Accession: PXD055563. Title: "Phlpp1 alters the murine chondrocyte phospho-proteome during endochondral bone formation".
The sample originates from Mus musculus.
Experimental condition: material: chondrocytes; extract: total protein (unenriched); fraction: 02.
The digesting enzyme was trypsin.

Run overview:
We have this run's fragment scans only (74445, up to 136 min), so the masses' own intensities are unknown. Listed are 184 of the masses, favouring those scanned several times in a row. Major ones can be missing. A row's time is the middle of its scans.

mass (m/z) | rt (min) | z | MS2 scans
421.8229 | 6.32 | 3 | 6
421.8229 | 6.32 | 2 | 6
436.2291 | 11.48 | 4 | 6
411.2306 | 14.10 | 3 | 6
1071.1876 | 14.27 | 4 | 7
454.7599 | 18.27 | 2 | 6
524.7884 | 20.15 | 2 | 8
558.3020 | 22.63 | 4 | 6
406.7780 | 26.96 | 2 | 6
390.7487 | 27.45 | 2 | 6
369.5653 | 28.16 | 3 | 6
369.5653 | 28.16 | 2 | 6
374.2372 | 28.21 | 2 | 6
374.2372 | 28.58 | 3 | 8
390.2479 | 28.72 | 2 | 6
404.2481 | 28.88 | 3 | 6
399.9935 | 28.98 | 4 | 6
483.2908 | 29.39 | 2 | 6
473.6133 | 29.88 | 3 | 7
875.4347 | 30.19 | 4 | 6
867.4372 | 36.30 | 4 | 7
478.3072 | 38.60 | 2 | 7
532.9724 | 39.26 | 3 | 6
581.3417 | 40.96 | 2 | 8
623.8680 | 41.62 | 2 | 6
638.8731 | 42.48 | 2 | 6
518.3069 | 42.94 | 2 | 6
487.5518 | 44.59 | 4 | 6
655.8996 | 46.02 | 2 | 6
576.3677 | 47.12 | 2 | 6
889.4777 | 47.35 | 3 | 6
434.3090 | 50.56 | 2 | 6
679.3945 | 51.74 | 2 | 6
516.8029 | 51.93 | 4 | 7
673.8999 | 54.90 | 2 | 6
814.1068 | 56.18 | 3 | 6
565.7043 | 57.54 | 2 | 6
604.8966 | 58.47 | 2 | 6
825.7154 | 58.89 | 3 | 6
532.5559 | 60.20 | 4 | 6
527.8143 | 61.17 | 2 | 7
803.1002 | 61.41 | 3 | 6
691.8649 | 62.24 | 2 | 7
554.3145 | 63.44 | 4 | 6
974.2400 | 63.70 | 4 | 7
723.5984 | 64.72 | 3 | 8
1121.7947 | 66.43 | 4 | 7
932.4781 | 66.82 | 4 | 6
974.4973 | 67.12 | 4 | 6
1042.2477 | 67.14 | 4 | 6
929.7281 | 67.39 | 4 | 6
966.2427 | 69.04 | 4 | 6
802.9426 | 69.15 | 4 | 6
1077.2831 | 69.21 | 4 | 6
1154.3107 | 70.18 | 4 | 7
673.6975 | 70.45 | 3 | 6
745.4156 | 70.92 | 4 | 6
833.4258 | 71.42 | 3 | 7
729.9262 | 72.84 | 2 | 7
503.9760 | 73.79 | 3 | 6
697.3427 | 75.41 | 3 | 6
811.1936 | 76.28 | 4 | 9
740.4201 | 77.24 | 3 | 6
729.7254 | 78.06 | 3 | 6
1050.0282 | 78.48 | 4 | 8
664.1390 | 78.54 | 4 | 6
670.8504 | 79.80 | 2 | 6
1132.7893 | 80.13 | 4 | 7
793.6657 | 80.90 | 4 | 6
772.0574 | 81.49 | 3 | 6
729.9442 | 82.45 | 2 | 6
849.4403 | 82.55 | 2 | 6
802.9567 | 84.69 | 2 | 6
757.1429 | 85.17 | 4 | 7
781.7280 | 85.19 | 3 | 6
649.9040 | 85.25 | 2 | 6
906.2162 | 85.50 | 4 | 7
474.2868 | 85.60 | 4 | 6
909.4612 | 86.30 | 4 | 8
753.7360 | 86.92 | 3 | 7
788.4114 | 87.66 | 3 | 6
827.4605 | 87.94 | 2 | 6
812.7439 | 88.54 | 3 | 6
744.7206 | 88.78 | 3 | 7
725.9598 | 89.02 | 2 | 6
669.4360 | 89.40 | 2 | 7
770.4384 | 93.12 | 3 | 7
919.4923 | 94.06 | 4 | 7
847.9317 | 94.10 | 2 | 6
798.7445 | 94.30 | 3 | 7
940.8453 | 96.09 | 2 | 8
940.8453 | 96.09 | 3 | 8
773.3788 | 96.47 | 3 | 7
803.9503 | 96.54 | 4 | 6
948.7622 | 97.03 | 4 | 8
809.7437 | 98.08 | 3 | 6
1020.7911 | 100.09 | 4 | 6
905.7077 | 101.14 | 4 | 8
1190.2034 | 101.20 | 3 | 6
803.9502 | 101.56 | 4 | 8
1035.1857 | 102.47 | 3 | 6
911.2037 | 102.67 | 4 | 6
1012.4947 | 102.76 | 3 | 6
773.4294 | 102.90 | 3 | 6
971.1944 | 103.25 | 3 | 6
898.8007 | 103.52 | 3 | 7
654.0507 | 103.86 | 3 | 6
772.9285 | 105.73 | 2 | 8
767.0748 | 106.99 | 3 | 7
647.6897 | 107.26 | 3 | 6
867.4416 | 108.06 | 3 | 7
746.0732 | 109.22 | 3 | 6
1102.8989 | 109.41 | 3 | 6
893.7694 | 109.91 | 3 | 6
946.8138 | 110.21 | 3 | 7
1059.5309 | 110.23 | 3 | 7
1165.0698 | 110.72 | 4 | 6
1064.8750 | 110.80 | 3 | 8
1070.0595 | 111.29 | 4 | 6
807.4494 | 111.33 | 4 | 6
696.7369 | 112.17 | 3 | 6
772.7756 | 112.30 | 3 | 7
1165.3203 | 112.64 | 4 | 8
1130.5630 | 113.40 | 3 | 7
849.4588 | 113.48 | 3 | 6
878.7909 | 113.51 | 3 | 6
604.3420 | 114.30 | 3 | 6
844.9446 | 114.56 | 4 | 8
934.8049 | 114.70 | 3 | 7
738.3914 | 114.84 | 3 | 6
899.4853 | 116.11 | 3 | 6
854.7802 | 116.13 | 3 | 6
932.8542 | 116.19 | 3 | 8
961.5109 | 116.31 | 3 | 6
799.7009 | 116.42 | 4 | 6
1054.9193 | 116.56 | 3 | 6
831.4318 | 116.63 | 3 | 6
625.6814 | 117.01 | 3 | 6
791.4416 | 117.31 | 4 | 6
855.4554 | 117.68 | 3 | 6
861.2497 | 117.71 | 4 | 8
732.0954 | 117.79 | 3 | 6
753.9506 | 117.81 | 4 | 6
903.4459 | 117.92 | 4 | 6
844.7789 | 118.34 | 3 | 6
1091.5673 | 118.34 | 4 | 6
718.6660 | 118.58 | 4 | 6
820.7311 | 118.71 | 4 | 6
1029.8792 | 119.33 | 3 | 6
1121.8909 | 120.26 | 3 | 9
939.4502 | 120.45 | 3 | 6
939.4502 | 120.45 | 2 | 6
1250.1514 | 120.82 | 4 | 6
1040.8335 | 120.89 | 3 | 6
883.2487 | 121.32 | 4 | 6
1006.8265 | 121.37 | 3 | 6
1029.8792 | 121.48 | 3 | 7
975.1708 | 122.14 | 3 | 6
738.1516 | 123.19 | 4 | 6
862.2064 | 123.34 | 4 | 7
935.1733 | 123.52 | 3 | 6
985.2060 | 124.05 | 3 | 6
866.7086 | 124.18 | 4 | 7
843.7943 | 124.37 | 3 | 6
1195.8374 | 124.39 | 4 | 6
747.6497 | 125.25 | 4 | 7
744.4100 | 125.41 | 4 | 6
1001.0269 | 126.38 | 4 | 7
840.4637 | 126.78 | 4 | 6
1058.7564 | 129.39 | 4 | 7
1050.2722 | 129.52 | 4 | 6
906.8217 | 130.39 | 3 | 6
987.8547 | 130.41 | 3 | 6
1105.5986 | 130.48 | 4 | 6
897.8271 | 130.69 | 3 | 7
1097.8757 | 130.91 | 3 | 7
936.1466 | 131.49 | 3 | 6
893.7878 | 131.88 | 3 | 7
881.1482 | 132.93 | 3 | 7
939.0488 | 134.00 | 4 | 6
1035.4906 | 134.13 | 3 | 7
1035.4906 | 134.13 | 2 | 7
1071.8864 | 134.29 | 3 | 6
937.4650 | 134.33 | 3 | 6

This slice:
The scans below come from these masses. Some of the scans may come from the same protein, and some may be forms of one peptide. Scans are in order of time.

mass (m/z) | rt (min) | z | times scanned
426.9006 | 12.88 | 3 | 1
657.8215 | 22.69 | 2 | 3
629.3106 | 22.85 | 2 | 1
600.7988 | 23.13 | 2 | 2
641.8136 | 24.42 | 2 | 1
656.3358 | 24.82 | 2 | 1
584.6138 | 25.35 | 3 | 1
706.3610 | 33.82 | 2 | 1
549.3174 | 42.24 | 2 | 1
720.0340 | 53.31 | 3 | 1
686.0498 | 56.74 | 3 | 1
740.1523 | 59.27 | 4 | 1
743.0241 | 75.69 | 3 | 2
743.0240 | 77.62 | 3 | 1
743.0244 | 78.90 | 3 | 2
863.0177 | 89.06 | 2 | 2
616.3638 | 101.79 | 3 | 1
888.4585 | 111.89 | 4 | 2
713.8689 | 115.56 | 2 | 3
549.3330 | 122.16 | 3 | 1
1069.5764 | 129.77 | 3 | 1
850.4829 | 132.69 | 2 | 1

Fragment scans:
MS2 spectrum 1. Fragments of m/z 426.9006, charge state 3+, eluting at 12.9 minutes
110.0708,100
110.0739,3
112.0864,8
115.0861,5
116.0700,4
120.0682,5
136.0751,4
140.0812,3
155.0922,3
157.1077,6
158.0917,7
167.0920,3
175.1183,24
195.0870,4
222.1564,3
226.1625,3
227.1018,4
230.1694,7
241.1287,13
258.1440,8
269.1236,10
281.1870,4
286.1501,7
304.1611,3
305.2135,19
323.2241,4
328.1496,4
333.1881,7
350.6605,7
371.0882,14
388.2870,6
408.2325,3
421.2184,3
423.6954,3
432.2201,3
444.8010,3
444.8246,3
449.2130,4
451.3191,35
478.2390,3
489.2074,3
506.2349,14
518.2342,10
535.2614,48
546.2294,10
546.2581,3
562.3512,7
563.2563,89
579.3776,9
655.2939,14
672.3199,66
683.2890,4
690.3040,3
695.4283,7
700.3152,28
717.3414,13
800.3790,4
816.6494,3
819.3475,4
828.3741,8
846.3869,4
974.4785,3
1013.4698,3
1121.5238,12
Best hit: REYGGHQK[TMTpro] (99%)
Annotation: 110.0708 Imm-H, 112.0864 Imm-R-NH3, 136.0751 Imm-Y, 167.0920 int(GH-CO), 195.0870 int(GH), 226.1625 y1++, 269.1236 b2-NH3, 286.1501 b2, 305.2135 tag ion, 350.6605 b6++, 449.2130 b3, 451.3191 y1, 478.2390 a4, 489.2074 b4-NH3, 506.2349 b4, 535.2614 a5, 546.2294 b5-NH3, 562.3512 y2-NH3, 563.2563 b5, 579.3776 y2, 672.3199 a6, 683.2890 b6-NH3, 700.3152 b6, 800.3790 a7, 828.3741 b7

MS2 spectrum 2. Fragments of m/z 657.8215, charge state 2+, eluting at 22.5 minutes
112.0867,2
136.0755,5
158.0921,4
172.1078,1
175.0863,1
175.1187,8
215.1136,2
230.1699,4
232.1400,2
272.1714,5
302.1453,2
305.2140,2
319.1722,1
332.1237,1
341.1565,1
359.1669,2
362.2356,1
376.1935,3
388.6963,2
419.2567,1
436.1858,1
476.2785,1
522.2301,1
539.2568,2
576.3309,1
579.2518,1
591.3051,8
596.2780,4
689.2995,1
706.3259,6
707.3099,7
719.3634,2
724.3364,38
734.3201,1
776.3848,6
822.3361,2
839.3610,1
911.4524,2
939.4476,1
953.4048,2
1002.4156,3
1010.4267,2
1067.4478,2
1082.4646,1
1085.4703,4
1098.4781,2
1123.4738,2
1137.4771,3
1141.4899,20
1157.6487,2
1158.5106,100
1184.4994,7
Best hit: [TMTpro]-GGGDQGYGSGR (99%)
Annotation: 112.0867 Imm-R-NH3, 136.0755 Imm-Y, 158.0921 y1-NH3, 175.1187 y1, 215.1136 y2-NH3, 232.1400 y2, 302.1453 y3-NH3, 305.2140 tag ion, 319.1722 y3, 359.1669 y4-NH3, 362.2356 b1, 376.1935 y4, 419.2567 b2, 476.2785 b3, 522.2301 y5-NH3, 539.2568 y5, 579.2518 y6-NH3, 591.3051 b4, 596.2780 y6, 706.3259 y7-H2O, 707.3099 y7-NH3, 719.3634 b5, 724.3364 y7, 776.3848 b6, 822.3361 y8-NH3, 839.3610 y8, 911.4524 a7, 939.4476 b7, 953.4048 y10

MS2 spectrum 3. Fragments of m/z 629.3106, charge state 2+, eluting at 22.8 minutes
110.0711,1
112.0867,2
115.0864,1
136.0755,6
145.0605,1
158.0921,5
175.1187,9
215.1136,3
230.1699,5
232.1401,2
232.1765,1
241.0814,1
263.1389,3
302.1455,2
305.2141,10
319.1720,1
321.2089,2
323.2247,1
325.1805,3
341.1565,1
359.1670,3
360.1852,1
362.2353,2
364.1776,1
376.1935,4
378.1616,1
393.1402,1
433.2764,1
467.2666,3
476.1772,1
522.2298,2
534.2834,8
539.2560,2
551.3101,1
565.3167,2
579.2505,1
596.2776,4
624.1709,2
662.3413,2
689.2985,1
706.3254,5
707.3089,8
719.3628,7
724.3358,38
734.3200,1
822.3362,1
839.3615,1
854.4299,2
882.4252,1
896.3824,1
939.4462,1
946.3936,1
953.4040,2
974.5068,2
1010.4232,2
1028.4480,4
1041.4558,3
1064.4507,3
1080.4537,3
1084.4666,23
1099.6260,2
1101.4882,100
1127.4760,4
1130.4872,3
Compared with scan 2, this peptide measures about 57.02 Da lighter. Recurring here: that scan's y1, y2, y3, y4, y5, y6, y7 and y8. Moved by the same mass: scan 2's b4 to 534.2834 (b3 here), b5 to 662.3413 (b4 here), b6 to 719.3628 (b5 here), b7 to 882.4252 (b6 here), y10 to 896.3824 (y9 here).
Best hit: [TMTpro]-GGDQGYGSGR (99%)
Annotation: 112.0867 Imm-R-NH3, 136.0755 Imm-Y, 158.0921 y1-NH3, 175.1187 y1, 215.1136 y2-NH3, 232.1401 y2, 302.1455 y3-NH3, 305.2141 tag ion, 319.1720 y3, 359.1670 y4-NH3, 362.2353 b1, 376.1935 y4, 522.2298 y5-NH3, 534.2834 b3, 539.2560 y5, 579.2505 y6-NH3, 596.2776 y6, 662.3413 b4, 706.3254 y7-H2O, 707.3089 y7-NH3, 719.3628 b5, 724.3358 y7, 822.3362 y8-NH3, 839.3615 y8, 854.4299 a6, 882.4252 b6, 896.3824 y9, 939.4462 b7

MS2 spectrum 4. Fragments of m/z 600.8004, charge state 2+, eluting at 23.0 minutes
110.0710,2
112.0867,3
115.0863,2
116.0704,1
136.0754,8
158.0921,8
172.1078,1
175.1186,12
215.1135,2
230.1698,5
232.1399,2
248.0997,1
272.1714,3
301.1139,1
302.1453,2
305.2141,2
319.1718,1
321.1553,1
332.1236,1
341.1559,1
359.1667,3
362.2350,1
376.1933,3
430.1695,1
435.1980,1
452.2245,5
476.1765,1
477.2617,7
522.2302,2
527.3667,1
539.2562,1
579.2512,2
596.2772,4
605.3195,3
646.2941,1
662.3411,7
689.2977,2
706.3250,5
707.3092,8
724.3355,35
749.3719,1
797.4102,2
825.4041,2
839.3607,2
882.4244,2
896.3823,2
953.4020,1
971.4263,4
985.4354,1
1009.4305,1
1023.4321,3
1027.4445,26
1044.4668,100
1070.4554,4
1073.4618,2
Compared with scan 3, the neutral mass is about 57.02 Da lighter. Shared peaks include scan 3's y1, y2, y3, y4, y5, y6, y7 and y8. Moved by the same mass: that scan's b3 to 477.2617 (b2 here), b4 to 605.3195 (b3 here), b5 to 662.3411 (b4 here), b6 to 825.4041 (b5 here), b7 to 882.4244 (b6 here).
Best hit: [TMTpro]-GDQGYGSGR (99%)
Annotation: 112.0867 Imm-R-NH3, 136.0754 Imm-Y, 158.0921 y1-NH3, 175.1186 y1, 215.1135 y2-NH3, 232.1399 y2, 301.1139 int(DQG), 302.1453 y3-NH3, 305.2141 tag ion, 319.1718 y3, 359.1667 y4-NH3, 362.2350 b1, 376.1933 y4, 477.2617 b2, 522.2302 y5-NH3, 539.2562 y5, 579.2512 y6-NH3, 596.2772 y6, 605.3195 b3, 662.3411 b4, 706.3250 y7-H2O, 707.3092 y7-NH3, 724.3355 y7, 797.4102 a5, 825.4041 b5, 839.3607 y8, 882.4244 b6

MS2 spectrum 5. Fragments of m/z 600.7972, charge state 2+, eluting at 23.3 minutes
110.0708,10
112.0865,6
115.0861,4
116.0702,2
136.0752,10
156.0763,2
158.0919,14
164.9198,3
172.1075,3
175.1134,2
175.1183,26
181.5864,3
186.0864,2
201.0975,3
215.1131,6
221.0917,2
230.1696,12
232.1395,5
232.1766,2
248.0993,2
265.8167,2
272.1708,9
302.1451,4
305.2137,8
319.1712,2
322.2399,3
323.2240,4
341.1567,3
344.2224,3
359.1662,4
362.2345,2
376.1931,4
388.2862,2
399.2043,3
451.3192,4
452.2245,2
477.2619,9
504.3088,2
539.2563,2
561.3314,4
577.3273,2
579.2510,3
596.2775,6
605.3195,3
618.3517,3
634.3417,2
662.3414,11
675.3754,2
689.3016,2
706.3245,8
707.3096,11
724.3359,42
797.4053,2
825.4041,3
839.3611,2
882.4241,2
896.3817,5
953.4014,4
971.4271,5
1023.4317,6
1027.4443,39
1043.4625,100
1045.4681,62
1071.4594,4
The same precursor as scan 4 and at about the same time. Recurring here: scan 4's y1, y2, y3, y4, y5, y6, y7 and y8.
Best hit: [TMTpro]-GDQGYGSGR (99%)
Annotation: 112.0865 Imm-R-NH3, 136.0752 Imm-Y, 158.0919 y1-NH3, 175.1183 y1, 215.1131 y2-NH3, 232.1395 y2, 302.1451 y3-NH3, 305.2137 tag ion, 319.1712 y3, 359.1662 y4-NH3, 362.2345 b1, 376.1931 y4, 477.2619 b2, 539.2563 y5, 577.3273 a3, 579.2510 y6-NH3, 596.2775 y6, 605.3195 b3, 634.3417 a4, 662.3414 b4, 706.3245 y7-H2O, 707.3096 y7-NH3, 724.3359 y7, 797.4053 a5, 825.4041 b5, 839.3611 y8, 882.4241 b6

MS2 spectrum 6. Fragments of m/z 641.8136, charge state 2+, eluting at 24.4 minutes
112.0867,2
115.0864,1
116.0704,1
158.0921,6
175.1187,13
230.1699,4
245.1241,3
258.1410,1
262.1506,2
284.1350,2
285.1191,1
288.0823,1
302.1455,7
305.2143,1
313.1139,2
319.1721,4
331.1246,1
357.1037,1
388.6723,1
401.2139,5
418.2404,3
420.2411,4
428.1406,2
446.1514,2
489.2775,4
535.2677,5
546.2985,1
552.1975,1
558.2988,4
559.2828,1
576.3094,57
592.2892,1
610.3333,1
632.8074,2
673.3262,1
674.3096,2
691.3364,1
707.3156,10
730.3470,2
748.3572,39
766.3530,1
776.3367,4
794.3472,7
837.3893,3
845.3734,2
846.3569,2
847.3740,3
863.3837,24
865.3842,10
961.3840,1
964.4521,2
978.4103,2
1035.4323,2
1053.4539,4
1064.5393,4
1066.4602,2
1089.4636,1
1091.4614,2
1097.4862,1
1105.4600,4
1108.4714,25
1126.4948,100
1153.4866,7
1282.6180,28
Best hit: [TMTpro]-DDGDSAVGSR (99%)
Annotation: 112.0867 Imm-R-NH3, 158.0921 y1-NH3, 175.1187 y1, 245.1241 y2-NH3, 262.1506 y2, 288.0823 int(DGD), 302.1455 y3-NH3, 305.2143 tag ion, 319.1721 y3, 331.1246 int(GDSA), 401.2139 y4-NH3, 418.2404 y4, 420.2411 b1, 489.2775 y5, 535.2677 b2, 558.2988 y6-H2O, 559.2828 y6-NH3, 576.3094 y6, 592.2892 b3, 632.8074 p-H2O++, 673.3262 y7-H2O, 674.3096 y7-NH3, 691.3364 y7, 707.3156 b4, 730.3470 y8-H2O, 748.3572 y8, 766.3530 a5, 776.3367 b5-H2O, 794.3472 b5, 837.3893 a6, 845.3734 y9-H2O, 846.3569 y9-NH3, 847.3740 b6-H2O, 863.3837 y9, 865.3842 b6, 964.4521 b7, 1282.6180 p

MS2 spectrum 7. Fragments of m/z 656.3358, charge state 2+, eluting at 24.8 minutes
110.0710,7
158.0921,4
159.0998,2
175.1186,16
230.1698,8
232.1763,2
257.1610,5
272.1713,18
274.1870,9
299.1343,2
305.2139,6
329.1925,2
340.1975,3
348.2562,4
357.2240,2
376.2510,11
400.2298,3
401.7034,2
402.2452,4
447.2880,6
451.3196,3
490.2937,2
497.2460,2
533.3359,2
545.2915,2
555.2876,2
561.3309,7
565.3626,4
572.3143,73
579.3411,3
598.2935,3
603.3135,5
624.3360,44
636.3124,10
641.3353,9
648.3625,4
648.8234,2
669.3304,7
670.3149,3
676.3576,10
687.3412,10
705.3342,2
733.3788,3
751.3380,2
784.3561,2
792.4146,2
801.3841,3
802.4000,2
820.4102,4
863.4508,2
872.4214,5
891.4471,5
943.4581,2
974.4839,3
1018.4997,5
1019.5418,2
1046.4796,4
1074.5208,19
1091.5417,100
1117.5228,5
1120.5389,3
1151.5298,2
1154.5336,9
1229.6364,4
Best hit: [TMTpro]-AANN[Deamidated]GSAM[Oxidation]VR (99%)
Annotation: 158.0921 y1-NH3, 175.1186 y1, 257.1610 y2-NH3, 274.1870 y2, 305.2139 tag ion, 348.2562 a1, 357.2240 y3-CH4SO, 376.2510 b1, 447.2880 b2, 533.3359 a3, 561.3309 b3, 572.3143 y6-CH4SO, 624.3360 p-CH4SO++, 636.3124 y6, 648.3625 a4, 676.3576 b4, 687.3412 y7-CH4SO, 733.3788 b5, 751.3380 y7, 792.4146 a6, 801.3841 y8-CH4SO, 802.4000 b6-H2O, 820.4102 b6, 863.4508 a7, 872.4214 y9-CH4SO, 891.4471 b7, 974.4839 b8-CH4SO

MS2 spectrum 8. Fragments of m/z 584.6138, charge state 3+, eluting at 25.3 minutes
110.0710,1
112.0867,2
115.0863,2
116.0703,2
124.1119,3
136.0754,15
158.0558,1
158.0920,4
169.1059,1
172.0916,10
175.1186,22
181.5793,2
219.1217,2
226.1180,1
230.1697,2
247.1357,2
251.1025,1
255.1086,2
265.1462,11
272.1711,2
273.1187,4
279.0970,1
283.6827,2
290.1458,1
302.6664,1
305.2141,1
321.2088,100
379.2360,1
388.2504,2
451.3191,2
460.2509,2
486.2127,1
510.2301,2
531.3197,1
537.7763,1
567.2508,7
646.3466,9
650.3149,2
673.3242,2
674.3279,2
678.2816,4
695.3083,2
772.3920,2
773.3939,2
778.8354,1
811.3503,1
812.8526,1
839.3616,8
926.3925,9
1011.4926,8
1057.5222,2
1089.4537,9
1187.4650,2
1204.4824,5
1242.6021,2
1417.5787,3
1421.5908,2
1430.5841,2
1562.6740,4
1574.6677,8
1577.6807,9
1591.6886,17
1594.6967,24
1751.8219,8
Best hit: [TMTpro]-SRDYSGSQGGYDR (99%)
Annotation: 112.0867 Imm-R-NH3, 136.0754 Imm-Y, 158.0920 y1-NH3, 175.1186 y1, 273.1187 y2-NH3, 290.1458 y2, 305.2141 tag ion, 510.2301 y4, 531.3197 b2-NH3, 567.2508 y5, 646.3466 b3-NH3, 650.3149 b10++, 678.2816 y6-NH3, 695.3083 y6, 839.3616 y8, 926.3925 y9, 1057.5222 b7, 1089.4537 y10, 1187.4650 y11-NH3, 1204.4824 y11, 1242.6021 b9, 1751.8219 p

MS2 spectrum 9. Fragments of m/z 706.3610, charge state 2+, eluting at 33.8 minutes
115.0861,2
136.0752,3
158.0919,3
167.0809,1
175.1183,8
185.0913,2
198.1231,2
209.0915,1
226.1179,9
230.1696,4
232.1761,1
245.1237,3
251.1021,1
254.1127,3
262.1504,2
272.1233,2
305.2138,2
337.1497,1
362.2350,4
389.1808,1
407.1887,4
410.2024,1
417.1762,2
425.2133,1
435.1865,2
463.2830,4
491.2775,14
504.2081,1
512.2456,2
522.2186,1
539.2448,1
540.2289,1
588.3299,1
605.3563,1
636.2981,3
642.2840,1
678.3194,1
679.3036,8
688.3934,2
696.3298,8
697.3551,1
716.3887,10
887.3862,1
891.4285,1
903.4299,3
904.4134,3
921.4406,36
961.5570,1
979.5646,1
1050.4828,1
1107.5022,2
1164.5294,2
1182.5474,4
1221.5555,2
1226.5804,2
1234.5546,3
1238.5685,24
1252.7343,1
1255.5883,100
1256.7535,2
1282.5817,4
Best hit: [TMTpro]-GEPQPSSYSR (99%)
Annotation: 136.0752 Imm-Y, 158.0919 y1-NH3, 175.1183 y1, 245.1237 y2-NH3, 254.1127 int(PSS-H2O), 262.1504 y2, 272.1233 int(PSS), 305.2138 tag ion, 362.2350 b1, 410.2024 int(PQPS), 425.2133 y3, 435.1865 int(PSSY), 463.2830 a2, 491.2775 b2, 512.2456 y4, 522.2186 int(PSSYS), 588.3299 b3, 678.3194 y6-H2O, 679.3036 y6-NH3, 688.3934 a4, 696.3298 y6, 697.3551 p-H2O++, 716.3887 b4, 903.4299 y8-H2O, 904.4134 y8-NH3, 921.4406 y8, 1050.4828 y9

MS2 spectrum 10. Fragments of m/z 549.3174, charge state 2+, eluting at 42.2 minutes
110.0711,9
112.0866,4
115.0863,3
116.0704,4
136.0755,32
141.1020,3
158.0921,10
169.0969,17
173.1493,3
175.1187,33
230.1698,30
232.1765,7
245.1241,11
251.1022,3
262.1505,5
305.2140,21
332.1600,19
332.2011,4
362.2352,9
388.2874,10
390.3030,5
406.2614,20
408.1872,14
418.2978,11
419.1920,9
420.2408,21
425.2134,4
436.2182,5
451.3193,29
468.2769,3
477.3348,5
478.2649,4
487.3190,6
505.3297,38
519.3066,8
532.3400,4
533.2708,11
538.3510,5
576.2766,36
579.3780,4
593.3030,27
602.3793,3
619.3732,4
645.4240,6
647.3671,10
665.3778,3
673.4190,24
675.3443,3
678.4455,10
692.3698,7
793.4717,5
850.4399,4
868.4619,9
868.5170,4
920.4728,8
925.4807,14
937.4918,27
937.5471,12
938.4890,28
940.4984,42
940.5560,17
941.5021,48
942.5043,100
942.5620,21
Best hit: [TMTpro]-TVPAYSR (99%)
Annotation: 112.0866 Imm-R-NH3, 136.0755 Imm-Y, 158.0921 y1-NH3, 175.1187 y1, 245.1241 y2-NH3, 262.1505 y2, 305.2140 tag ion, 332.1600 int(PAY), 406.2614 b1, 408.1872 y3-NH3, 419.1920 int(PAYS), 425.2134 y3, 477.3348 a2, 487.3190 b2-H2O, 505.3297 b2, 576.2766 y5-NH3, 593.3030 y5, 602.3793 b3, 645.4240 a4, 673.4190 b4, 675.3443 y6-NH3, 692.3698 y6

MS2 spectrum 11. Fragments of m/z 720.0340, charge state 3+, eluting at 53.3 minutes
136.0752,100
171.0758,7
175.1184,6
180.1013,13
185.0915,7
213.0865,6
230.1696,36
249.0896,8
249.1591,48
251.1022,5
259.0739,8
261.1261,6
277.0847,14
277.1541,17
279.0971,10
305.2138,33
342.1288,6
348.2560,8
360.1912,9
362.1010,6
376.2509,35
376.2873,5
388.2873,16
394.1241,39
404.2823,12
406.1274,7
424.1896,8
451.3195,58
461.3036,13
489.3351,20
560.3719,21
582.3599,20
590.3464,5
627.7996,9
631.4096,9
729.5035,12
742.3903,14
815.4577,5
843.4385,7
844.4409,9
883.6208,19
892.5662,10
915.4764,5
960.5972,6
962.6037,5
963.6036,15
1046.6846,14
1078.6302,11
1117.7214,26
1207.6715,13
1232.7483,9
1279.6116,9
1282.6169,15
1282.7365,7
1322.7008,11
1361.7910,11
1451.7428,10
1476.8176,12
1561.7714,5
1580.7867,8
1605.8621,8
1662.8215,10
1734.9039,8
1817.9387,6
Best hit: YLM[Oxidation]EEDEDAYK[TMTpro]K[TMTpro] (99%)
Annotation: 136.0752 Imm-Y, 249.1591 a2, 277.1541 b2, 305.2138 tag ion, 360.1912 b3-CH4SO, 406.1274 int(M[Oxidation]EE), 424.1896 b3, 451.3195 y1, 883.6208 y2, 1046.6846 y3, 1117.7214 y4, 1232.7483 y5, 1361.7910 y6, 1476.8176 y7, 1605.8621 y8, 1734.9039 y9, 1817.9387 y10-CH4SO

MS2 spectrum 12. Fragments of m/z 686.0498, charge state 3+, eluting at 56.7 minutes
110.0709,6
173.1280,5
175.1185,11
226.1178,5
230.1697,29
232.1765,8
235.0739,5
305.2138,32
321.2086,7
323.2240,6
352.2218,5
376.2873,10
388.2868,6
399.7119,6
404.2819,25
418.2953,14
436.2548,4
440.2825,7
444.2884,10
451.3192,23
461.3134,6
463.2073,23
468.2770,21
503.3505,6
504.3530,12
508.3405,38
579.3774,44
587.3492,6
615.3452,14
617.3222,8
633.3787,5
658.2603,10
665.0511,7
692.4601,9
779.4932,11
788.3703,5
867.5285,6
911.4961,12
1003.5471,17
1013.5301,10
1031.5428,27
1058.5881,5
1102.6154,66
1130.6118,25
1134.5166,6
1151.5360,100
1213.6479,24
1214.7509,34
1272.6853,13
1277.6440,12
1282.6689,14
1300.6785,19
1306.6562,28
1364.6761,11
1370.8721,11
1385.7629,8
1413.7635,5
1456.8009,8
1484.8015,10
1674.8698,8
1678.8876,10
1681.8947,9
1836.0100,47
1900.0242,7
Best hit: [TMTpro]-RPGEEGTVM[Oxidation]SLAGK[TMTpro] (99%)
Annotation: 305.2138 tag ion, 451.3192 y1, 461.3134 b1, 508.3405 y2, 579.3774 y3, 692.4601 y4, 779.4932 y5, 1003.5471 a7, 1013.5301 b7-H2O, 1031.5428 b7, 1102.6154 a8, 1130.6118 b8, 1213.6479 b9-CH4SO, 1277.6440 b9, 1300.6785 b10-CH4SO, 1364.6761 b10, 1413.7635 b11-CH4SO, 1484.8015 b12-CH4SO

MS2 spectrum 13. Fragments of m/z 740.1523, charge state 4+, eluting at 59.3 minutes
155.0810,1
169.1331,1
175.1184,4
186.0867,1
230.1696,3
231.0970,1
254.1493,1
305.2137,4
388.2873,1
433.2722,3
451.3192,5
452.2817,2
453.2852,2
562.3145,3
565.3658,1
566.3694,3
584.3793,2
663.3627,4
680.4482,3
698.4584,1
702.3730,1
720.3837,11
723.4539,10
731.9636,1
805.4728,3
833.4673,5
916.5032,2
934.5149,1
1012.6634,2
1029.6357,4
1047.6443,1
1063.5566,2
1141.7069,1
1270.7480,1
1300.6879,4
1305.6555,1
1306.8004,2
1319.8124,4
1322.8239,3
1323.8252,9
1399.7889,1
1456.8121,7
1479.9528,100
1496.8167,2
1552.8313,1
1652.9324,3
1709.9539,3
Best hit: [TMTpro]-QETGITEGQGPVGEEEEK[TMTpro]K[TMTpro] (99%)
Annotation: 254.1493 int(GPV), 305.2137 tag ion, 433.2722 b1, 451.3192 y1, 562.3145 b2, 663.3627 b3, 702.3730 b4-H2O, 720.3837 b4, 805.4728 a5, 833.4673 b5, 916.5032 b6-H2O, 934.5149 b6, 1012.6634 y3, 1063.5566 b7, 1141.7069 y4, 1270.7480 y5, 1305.6555 b10, 1399.7889 y6, 1456.8121 y7, 1652.9324 y9, 1709.9539 y10

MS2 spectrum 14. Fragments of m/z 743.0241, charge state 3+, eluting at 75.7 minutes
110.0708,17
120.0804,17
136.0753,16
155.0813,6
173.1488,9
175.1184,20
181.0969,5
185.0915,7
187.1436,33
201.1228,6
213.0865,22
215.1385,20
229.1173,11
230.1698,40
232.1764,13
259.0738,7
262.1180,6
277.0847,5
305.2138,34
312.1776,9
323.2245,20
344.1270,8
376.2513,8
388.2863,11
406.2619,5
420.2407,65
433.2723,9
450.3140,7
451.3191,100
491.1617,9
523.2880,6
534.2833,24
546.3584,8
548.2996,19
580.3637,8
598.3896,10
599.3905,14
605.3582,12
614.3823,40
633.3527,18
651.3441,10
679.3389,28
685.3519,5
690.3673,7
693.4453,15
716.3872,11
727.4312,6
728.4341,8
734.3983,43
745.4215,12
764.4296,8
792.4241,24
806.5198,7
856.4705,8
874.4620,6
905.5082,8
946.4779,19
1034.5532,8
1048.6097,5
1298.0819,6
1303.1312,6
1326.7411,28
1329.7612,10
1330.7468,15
Best hit: [TMTpro]-N[Deamidated]NVTPDMM[Oxidation]EEMYK[TMTpro] (50%) / [TMTpro]-N[Deamidated]NVTPDM[Oxidation]MEEMYK[TMTpro] (45%)
The fragments leave the site open.
Annotation for the first candidate: 136.0753 Imm-Y, 305.2138 tag ion, 344.1270 int(PDM), 420.2407 b1, 451.3191 y1, 491.1617 int(PDMM[Oxidation]), 534.2833 b2, 605.3582 a3, 614.3823 y2, 633.3527 b3, 716.3872 b4-H2O, 734.3983 b4, 745.4215 y3, 874.4620 y4, 946.4779 b6

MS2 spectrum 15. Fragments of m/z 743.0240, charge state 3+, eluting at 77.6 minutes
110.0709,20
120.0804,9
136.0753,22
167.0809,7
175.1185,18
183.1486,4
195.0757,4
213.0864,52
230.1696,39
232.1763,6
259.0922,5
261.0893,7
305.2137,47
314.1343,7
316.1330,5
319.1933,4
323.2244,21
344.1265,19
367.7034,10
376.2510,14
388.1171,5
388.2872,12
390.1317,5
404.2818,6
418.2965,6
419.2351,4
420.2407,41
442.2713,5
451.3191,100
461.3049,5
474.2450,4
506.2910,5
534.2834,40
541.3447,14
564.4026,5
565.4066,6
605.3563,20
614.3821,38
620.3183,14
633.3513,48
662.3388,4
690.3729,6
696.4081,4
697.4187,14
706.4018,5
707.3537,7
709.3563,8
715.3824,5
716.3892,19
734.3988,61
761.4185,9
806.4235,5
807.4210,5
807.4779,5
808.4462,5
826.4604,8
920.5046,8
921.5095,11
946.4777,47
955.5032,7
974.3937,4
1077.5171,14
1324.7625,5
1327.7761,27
Best hit: [TMTpro]-N[Deamidated]NVTPDMMEEM[Oxidation]YK[TMTpro] (95%)
Annotation: 136.0753 Imm-Y, 213.0864 int(PD), 259.0922 int(EE), 261.0893 int(ME), 305.2137 tag ion, 314.1343 int(TPD), 344.1265 int(PDM), 390.1317 int(MEE), 420.2407 b1, 451.3191 y1, 506.2910 a2, 534.2834 b2, 605.3563 a3, 614.3821 y2, 633.3513 b3, 697.4187 y3-CH4SO, 706.4018 a4, 716.3892 b4-H2O, 734.3988 b4, 761.4185 y3, 826.4604 y4-CH4SO, 946.4777 b6, 955.5032 y5-CH4SO, 1077.5171 b7

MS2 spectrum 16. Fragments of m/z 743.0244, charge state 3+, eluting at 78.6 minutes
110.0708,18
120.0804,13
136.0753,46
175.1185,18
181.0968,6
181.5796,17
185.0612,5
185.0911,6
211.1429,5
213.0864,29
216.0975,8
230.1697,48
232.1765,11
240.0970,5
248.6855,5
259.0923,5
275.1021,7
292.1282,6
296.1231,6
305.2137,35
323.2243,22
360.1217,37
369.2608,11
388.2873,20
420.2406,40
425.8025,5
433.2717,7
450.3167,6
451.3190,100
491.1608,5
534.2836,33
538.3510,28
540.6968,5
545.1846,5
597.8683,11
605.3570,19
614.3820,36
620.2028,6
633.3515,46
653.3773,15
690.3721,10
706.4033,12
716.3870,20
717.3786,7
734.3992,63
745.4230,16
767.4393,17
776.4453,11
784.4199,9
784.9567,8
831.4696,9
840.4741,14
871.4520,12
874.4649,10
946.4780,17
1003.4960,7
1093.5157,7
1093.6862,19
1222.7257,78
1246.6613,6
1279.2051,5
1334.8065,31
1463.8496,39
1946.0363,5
Same precursor as scan 15. A modification may sit on another residue here, which would move the fragments between the two sites. Recurring here: that scan's b1, b2, b3, b4, b6, y1 and y2.
Best hit: [TMTpro]-N[Deamidated]NVTPDM[Oxidation]MEEMYK[TMTpro] (90%) / [TMTpro]-N[Deamidated]NVTPDMM[Oxidation]EEMYK[TMTpro] (5%)
The fragments leave the site open.
Annotation for the first candidate: 136.0753 Imm-Y, 185.0911 int(PD-CO), 213.0864 int(PD), 259.0923 int(EE), 305.2137 tag ion, 360.1217 int(PDM[Oxidation]), 420.2406 b1, 451.3190 y1, 491.1608 int(PDM[Oxidation]M), 534.2836 b2, 605.3570 a3, 614.3820 y2, 620.2028 int(PDM[Oxidation]ME), 633.3515 b3, 706.4033 a4, 716.3870 b4-H2O, 717.3786 b4-NH3, 734.3992 b4, 745.4230 y3, 874.4649 y4, 946.4780 b6, 1093.5157 b7

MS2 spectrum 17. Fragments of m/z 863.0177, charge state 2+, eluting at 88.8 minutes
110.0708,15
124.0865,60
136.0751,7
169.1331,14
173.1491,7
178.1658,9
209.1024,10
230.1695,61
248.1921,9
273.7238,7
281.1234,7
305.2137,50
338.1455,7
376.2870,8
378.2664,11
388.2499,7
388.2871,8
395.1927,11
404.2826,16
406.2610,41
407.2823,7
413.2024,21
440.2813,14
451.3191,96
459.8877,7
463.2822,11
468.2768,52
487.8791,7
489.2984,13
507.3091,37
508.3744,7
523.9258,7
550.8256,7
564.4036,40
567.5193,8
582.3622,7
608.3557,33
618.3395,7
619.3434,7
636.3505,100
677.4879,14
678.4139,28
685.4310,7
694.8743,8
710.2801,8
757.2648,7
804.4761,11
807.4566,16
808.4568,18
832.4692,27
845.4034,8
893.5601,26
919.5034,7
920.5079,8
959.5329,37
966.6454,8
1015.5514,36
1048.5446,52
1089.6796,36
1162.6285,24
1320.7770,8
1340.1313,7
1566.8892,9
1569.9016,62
Best hit: [TMTpro]-TTEPVSELLK[TMTpro] (99%)
Annotation: 305.2137 tag ion, 378.2664 a1, 406.2610 b1, 413.2024 int(EPVS), 451.3191 y1, 489.2984 b2-H2O, 507.3091 b2, 564.4036 y2, 608.3557 a3, 618.3395 b3-H2O, 636.3505 b3, 677.4879 y3, 804.4761 a5, 832.4692 b5, 893.5601 y5, 919.5034 b6, 920.5079 b6 13C, 1048.5446 b7, 1089.6796 y7

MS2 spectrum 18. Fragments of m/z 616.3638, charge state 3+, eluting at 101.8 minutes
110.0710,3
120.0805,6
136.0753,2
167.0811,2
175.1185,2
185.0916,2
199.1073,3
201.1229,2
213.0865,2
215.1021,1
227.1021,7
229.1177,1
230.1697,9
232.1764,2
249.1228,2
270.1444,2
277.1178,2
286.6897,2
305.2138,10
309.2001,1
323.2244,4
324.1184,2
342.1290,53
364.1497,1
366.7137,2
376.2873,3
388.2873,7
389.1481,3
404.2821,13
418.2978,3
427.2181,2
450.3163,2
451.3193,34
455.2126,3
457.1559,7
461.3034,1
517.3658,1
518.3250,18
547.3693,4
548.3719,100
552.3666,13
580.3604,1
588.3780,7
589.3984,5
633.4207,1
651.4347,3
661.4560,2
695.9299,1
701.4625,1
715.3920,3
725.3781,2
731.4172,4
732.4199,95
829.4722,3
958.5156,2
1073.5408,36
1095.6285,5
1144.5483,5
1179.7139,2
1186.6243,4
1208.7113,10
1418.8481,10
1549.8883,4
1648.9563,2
Best hit: [TMTpro]-VNVDPEDLIPK[TMTpro] (99%)
Annotation: 185.0916 int(DP-CO), 199.1073 int(PE-CO), 201.1229 int(DL-CO), 213.0865 int(DP), 215.1021 int(VD), 227.1021 int(PE), 229.1177 int(DL), 305.2138 tag ion, 324.1184 int(DPE-H2O), 342.1290 int(DPE), 376.2873 a1, 404.2821 b1, 451.3193 y1, 455.2126 int(PEDL), 457.1559 int(DPED), 518.3250 b2, 548.3719 y2, 589.3984 a3, 661.4560 y3, 715.3920 b4-NH3, 732.4199 b4, 829.4722 b5, 958.5156 b6, 1073.5408 b7, 1186.6243 b8

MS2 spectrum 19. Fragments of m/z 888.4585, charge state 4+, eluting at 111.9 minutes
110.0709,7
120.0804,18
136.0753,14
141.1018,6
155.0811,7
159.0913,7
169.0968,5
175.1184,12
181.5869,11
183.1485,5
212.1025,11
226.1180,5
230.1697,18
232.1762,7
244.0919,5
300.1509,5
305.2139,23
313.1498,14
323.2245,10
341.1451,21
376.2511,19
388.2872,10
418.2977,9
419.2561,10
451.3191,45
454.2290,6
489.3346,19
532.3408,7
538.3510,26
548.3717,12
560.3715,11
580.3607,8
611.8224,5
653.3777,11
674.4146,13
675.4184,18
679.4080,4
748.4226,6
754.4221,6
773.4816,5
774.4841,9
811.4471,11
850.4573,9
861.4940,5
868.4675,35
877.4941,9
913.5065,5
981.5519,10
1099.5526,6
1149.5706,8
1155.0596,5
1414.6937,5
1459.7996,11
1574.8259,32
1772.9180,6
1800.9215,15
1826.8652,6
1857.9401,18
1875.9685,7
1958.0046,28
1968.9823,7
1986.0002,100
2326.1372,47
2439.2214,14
Best hit: [TMTpro]-NIFSFYLNRDPEGQPGGELMLGGTDSK[TMTpro] (99%)
Annotation: 120.0804 Imm-F, 136.0753 Imm-Y, 155.0811 int(PG), 212.1025 int(PGG), 226.1180 int(QP), 244.0919 int(GGE), 305.2139 tag ion, 341.1451 int(PGGE), 419.2561 b1, 451.3191 y1, 454.2290 int(PGGEL), 532.3408 b2, 538.3510 y2, 653.3777 y3, 679.4080 b3, 748.4226 b4-H2O, 754.4221 y4, 811.4471 y5, 850.4573 y6-H2O, 868.4675 y6, 913.5065 b5, 981.5519 y7, 1155.0596 b18-NH3++, 1459.7996 b9, 1574.8259 b10, 1772.9180 a12, 1800.9215 b12, 1857.9401 b13, 1958.0046 a14, 1968.9823 b14-NH3, 1986.0002 b14, 2326.1372 b18, 2439.2214 b19

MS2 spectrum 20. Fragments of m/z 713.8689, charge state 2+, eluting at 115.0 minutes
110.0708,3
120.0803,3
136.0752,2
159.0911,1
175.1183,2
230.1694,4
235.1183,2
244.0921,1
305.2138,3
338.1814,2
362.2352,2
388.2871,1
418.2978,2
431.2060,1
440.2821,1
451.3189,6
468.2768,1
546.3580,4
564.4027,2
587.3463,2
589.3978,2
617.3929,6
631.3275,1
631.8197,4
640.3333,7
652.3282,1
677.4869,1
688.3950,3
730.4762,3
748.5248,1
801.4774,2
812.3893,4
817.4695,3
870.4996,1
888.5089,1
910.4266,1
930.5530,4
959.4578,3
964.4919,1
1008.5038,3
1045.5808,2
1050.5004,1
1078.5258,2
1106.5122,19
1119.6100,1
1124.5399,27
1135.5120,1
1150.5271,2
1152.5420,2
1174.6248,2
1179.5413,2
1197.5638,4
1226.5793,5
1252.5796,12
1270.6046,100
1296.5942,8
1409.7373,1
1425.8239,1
Best hit: unknown
A peptide near this m/z would explain some peaks: [TMTpro]-LAGALPHEDLPFWLVR (3+, m/z 713.41): 175.1183 y1, 546.3580 b3, 617.3929 b4, 730.4762 b5, 817.4695 y6, 930.5530 y7, 1045.5808 y8, 1174.6248 y9

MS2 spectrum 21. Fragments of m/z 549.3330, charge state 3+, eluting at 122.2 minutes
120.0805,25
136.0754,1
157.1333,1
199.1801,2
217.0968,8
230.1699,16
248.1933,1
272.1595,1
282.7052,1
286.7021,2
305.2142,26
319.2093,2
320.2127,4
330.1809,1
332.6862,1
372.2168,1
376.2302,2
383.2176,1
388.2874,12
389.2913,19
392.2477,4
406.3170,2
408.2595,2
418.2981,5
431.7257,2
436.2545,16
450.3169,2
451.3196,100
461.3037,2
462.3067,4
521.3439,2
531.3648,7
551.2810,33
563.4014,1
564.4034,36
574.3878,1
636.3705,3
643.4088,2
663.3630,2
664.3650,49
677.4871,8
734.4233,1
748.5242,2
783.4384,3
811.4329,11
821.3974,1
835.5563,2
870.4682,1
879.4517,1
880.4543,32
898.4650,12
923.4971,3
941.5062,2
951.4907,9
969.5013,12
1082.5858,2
Best hit: [TMTpro]-MDLFSALIK[TMTpro] (99%)
Annotation: 120.0805 Imm-F, 272.1595 int(SAL), 282.7052 y2++, 305.2142 tag ion, 408.2595 a1, 436.2545 b1, 451.3196 y1, 551.2810 b2, 564.4034 y2, 636.3705 a3, 664.3650 b3, 677.4871 y3, 748.5242 y4, 783.4384 a4, 811.4329 b4, 835.5563 y5, 870.4682 a5, 880.4543 b5-H2O, 898.4650 b5, 941.5062 a6, 951.4907 b6-H2O, 969.5013 b6, 1082.5858 b7

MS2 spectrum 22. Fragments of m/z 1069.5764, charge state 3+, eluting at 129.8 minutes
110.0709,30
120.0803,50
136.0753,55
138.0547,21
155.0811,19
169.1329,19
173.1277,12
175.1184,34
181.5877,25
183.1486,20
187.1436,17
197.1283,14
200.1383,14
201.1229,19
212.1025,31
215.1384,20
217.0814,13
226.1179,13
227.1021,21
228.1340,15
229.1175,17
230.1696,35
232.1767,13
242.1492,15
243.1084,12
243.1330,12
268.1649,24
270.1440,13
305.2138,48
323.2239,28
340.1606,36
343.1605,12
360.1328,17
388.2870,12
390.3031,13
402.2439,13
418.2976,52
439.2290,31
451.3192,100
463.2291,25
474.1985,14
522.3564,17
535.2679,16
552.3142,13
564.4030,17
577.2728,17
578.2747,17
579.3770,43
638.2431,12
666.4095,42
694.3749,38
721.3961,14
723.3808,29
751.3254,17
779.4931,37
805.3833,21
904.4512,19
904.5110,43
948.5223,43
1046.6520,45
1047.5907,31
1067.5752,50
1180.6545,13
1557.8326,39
Best hit: no reliable match

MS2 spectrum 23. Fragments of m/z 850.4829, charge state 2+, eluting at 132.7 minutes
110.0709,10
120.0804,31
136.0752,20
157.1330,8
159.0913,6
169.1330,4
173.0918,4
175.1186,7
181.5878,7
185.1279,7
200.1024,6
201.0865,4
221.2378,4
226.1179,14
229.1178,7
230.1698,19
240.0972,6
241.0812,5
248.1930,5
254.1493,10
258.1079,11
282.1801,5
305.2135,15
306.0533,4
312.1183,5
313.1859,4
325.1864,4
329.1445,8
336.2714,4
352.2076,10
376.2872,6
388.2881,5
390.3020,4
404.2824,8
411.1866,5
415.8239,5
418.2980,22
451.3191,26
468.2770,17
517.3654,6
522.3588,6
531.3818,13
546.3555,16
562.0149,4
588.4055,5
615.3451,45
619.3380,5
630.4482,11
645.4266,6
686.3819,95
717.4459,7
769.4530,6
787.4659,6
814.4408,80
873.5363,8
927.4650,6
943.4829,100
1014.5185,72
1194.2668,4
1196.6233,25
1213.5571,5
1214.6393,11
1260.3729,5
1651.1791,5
Best hit: [TMTpro]-YFAQEAISVLALA (75%)
Annotation: 120.0804 Imm-F, 136.0752 Imm-Y, 173.0918 int(EA-CO), 185.1279 y2-H2O, 200.1024 int(AQ), 201.0865 int(EA), 240.0972 int(QE-H2O), 258.1079 int(QE), 305.2135 tag ion, 329.1445 int(AQE), 468.2770 b1, 615.3451 b2, 686.3819 b3, 814.4408 b4, 943.4829 b5, 1014.5185 b6, 1196.6233 b8-H2O, 1214.6393 b8

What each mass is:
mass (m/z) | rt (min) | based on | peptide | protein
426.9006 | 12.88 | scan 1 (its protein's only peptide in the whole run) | REYGGHQK[TMTpro] | Mlst8 (rests on one peptide)
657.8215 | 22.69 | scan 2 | [TMTpro]-GGGDQGYGSGR | Rbm3
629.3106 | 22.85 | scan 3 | [TMTpro]-GGDQGYGSGR | Rbm3
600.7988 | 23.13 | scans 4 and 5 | [TMTpro]-GDQGYGSGR | Rbm3
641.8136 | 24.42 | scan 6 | [TMTpro]-DDGDSAVGSR | Edc4
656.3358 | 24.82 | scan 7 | [TMTpro]-AANN[Deamidated]GSAM[Oxidation]VR | Edc4
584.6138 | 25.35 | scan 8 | [TMTpro]-SRDYSGSQGGYDR | Rbm3
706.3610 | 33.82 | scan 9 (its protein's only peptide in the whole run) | [TMTpro]-GEPQPSSYSR | Tmem63a (rests on one peptide)
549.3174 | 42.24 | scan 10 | [TMTpro]-TVPAYSR | Bop1
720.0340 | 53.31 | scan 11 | YLM[Oxidation]EEDEDAYK[TMTpro]K[TMTpro] | Rpl5
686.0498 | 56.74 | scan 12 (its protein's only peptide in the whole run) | [TMTpro]-RPGEEGTVM[Oxidation]SLAGK[TMTpro] | Tomm40 (rests on one peptide)
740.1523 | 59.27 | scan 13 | [TMTpro]-QETGITEGQGPVGEEEEK[TMTpro]K[TMTpro] | Denr
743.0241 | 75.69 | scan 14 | [TMTpro]-N[Deamidated]NVTPDMM[Oxidation]EEMYK[TMTpro] (site uncertain) | Rpl5
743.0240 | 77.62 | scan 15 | [TMTpro]-N[Deamidated]NVTPDMMEEM[Oxidation]YK[TMTpro] | Rpl5
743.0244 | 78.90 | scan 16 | [TMTpro]-N[Deamidated]NVTPDM[Oxidation]MEEMYK[TMTpro] (site uncertain) | Rpl5
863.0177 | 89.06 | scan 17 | [TMTpro]-TTEPVSELLK[TMTpro] | Ctsd
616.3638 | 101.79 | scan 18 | [TMTpro]-VNVDPEDLIPK[TMTpro] | Bop1
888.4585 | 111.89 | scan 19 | [TMTpro]-NIFSFYLNRDPEGQPGGELMLGGTDSK[TMTpro] | Ctsd
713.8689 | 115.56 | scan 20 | unlabelled | -
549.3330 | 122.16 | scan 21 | [TMTpro]-MDLFSALIK[TMTpro] | Ube2o
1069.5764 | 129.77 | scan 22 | unlabelled | -
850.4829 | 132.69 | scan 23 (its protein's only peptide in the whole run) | [TMTpro]-YFAQEAISVLALA (uncertain) | Ppp2r1b, if the peptide is right (rests on one peptide)

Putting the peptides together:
- Scans 2, 3, 4, 5 and 8: 4 peptides of RNA-binding protein 3 (Rbm3, O89086). These scans cover residues 104-114 and 129-141 of its 153 residues.
- Scans 6 and 7: 2 peptides of Enhancer of mRNA-decapping protein 4 (Edc4, Q3UJB9). These scans cover residues 151-160 and 933-942 of its 1406 residues.
- Scans 10 and 18: 2 peptides of Ribosome biogenesis protein BOP1 (Bop1, P97452). These scans cover residues 338-344 and 367-377 of its 732 residues.
- Scans 11, 14, 15 and 16: 2 peptides of Large ribosomal subunit protein uL18 (Rpl5, P47962). These scans cover residues 210-221 and 229-241 of its 297 residues.
- Scans 17 and 19: 2 peptides of Cathepsin D (Ctsd, P18242). These scans cover residues 63-72 and 225-251 of its 410 residues.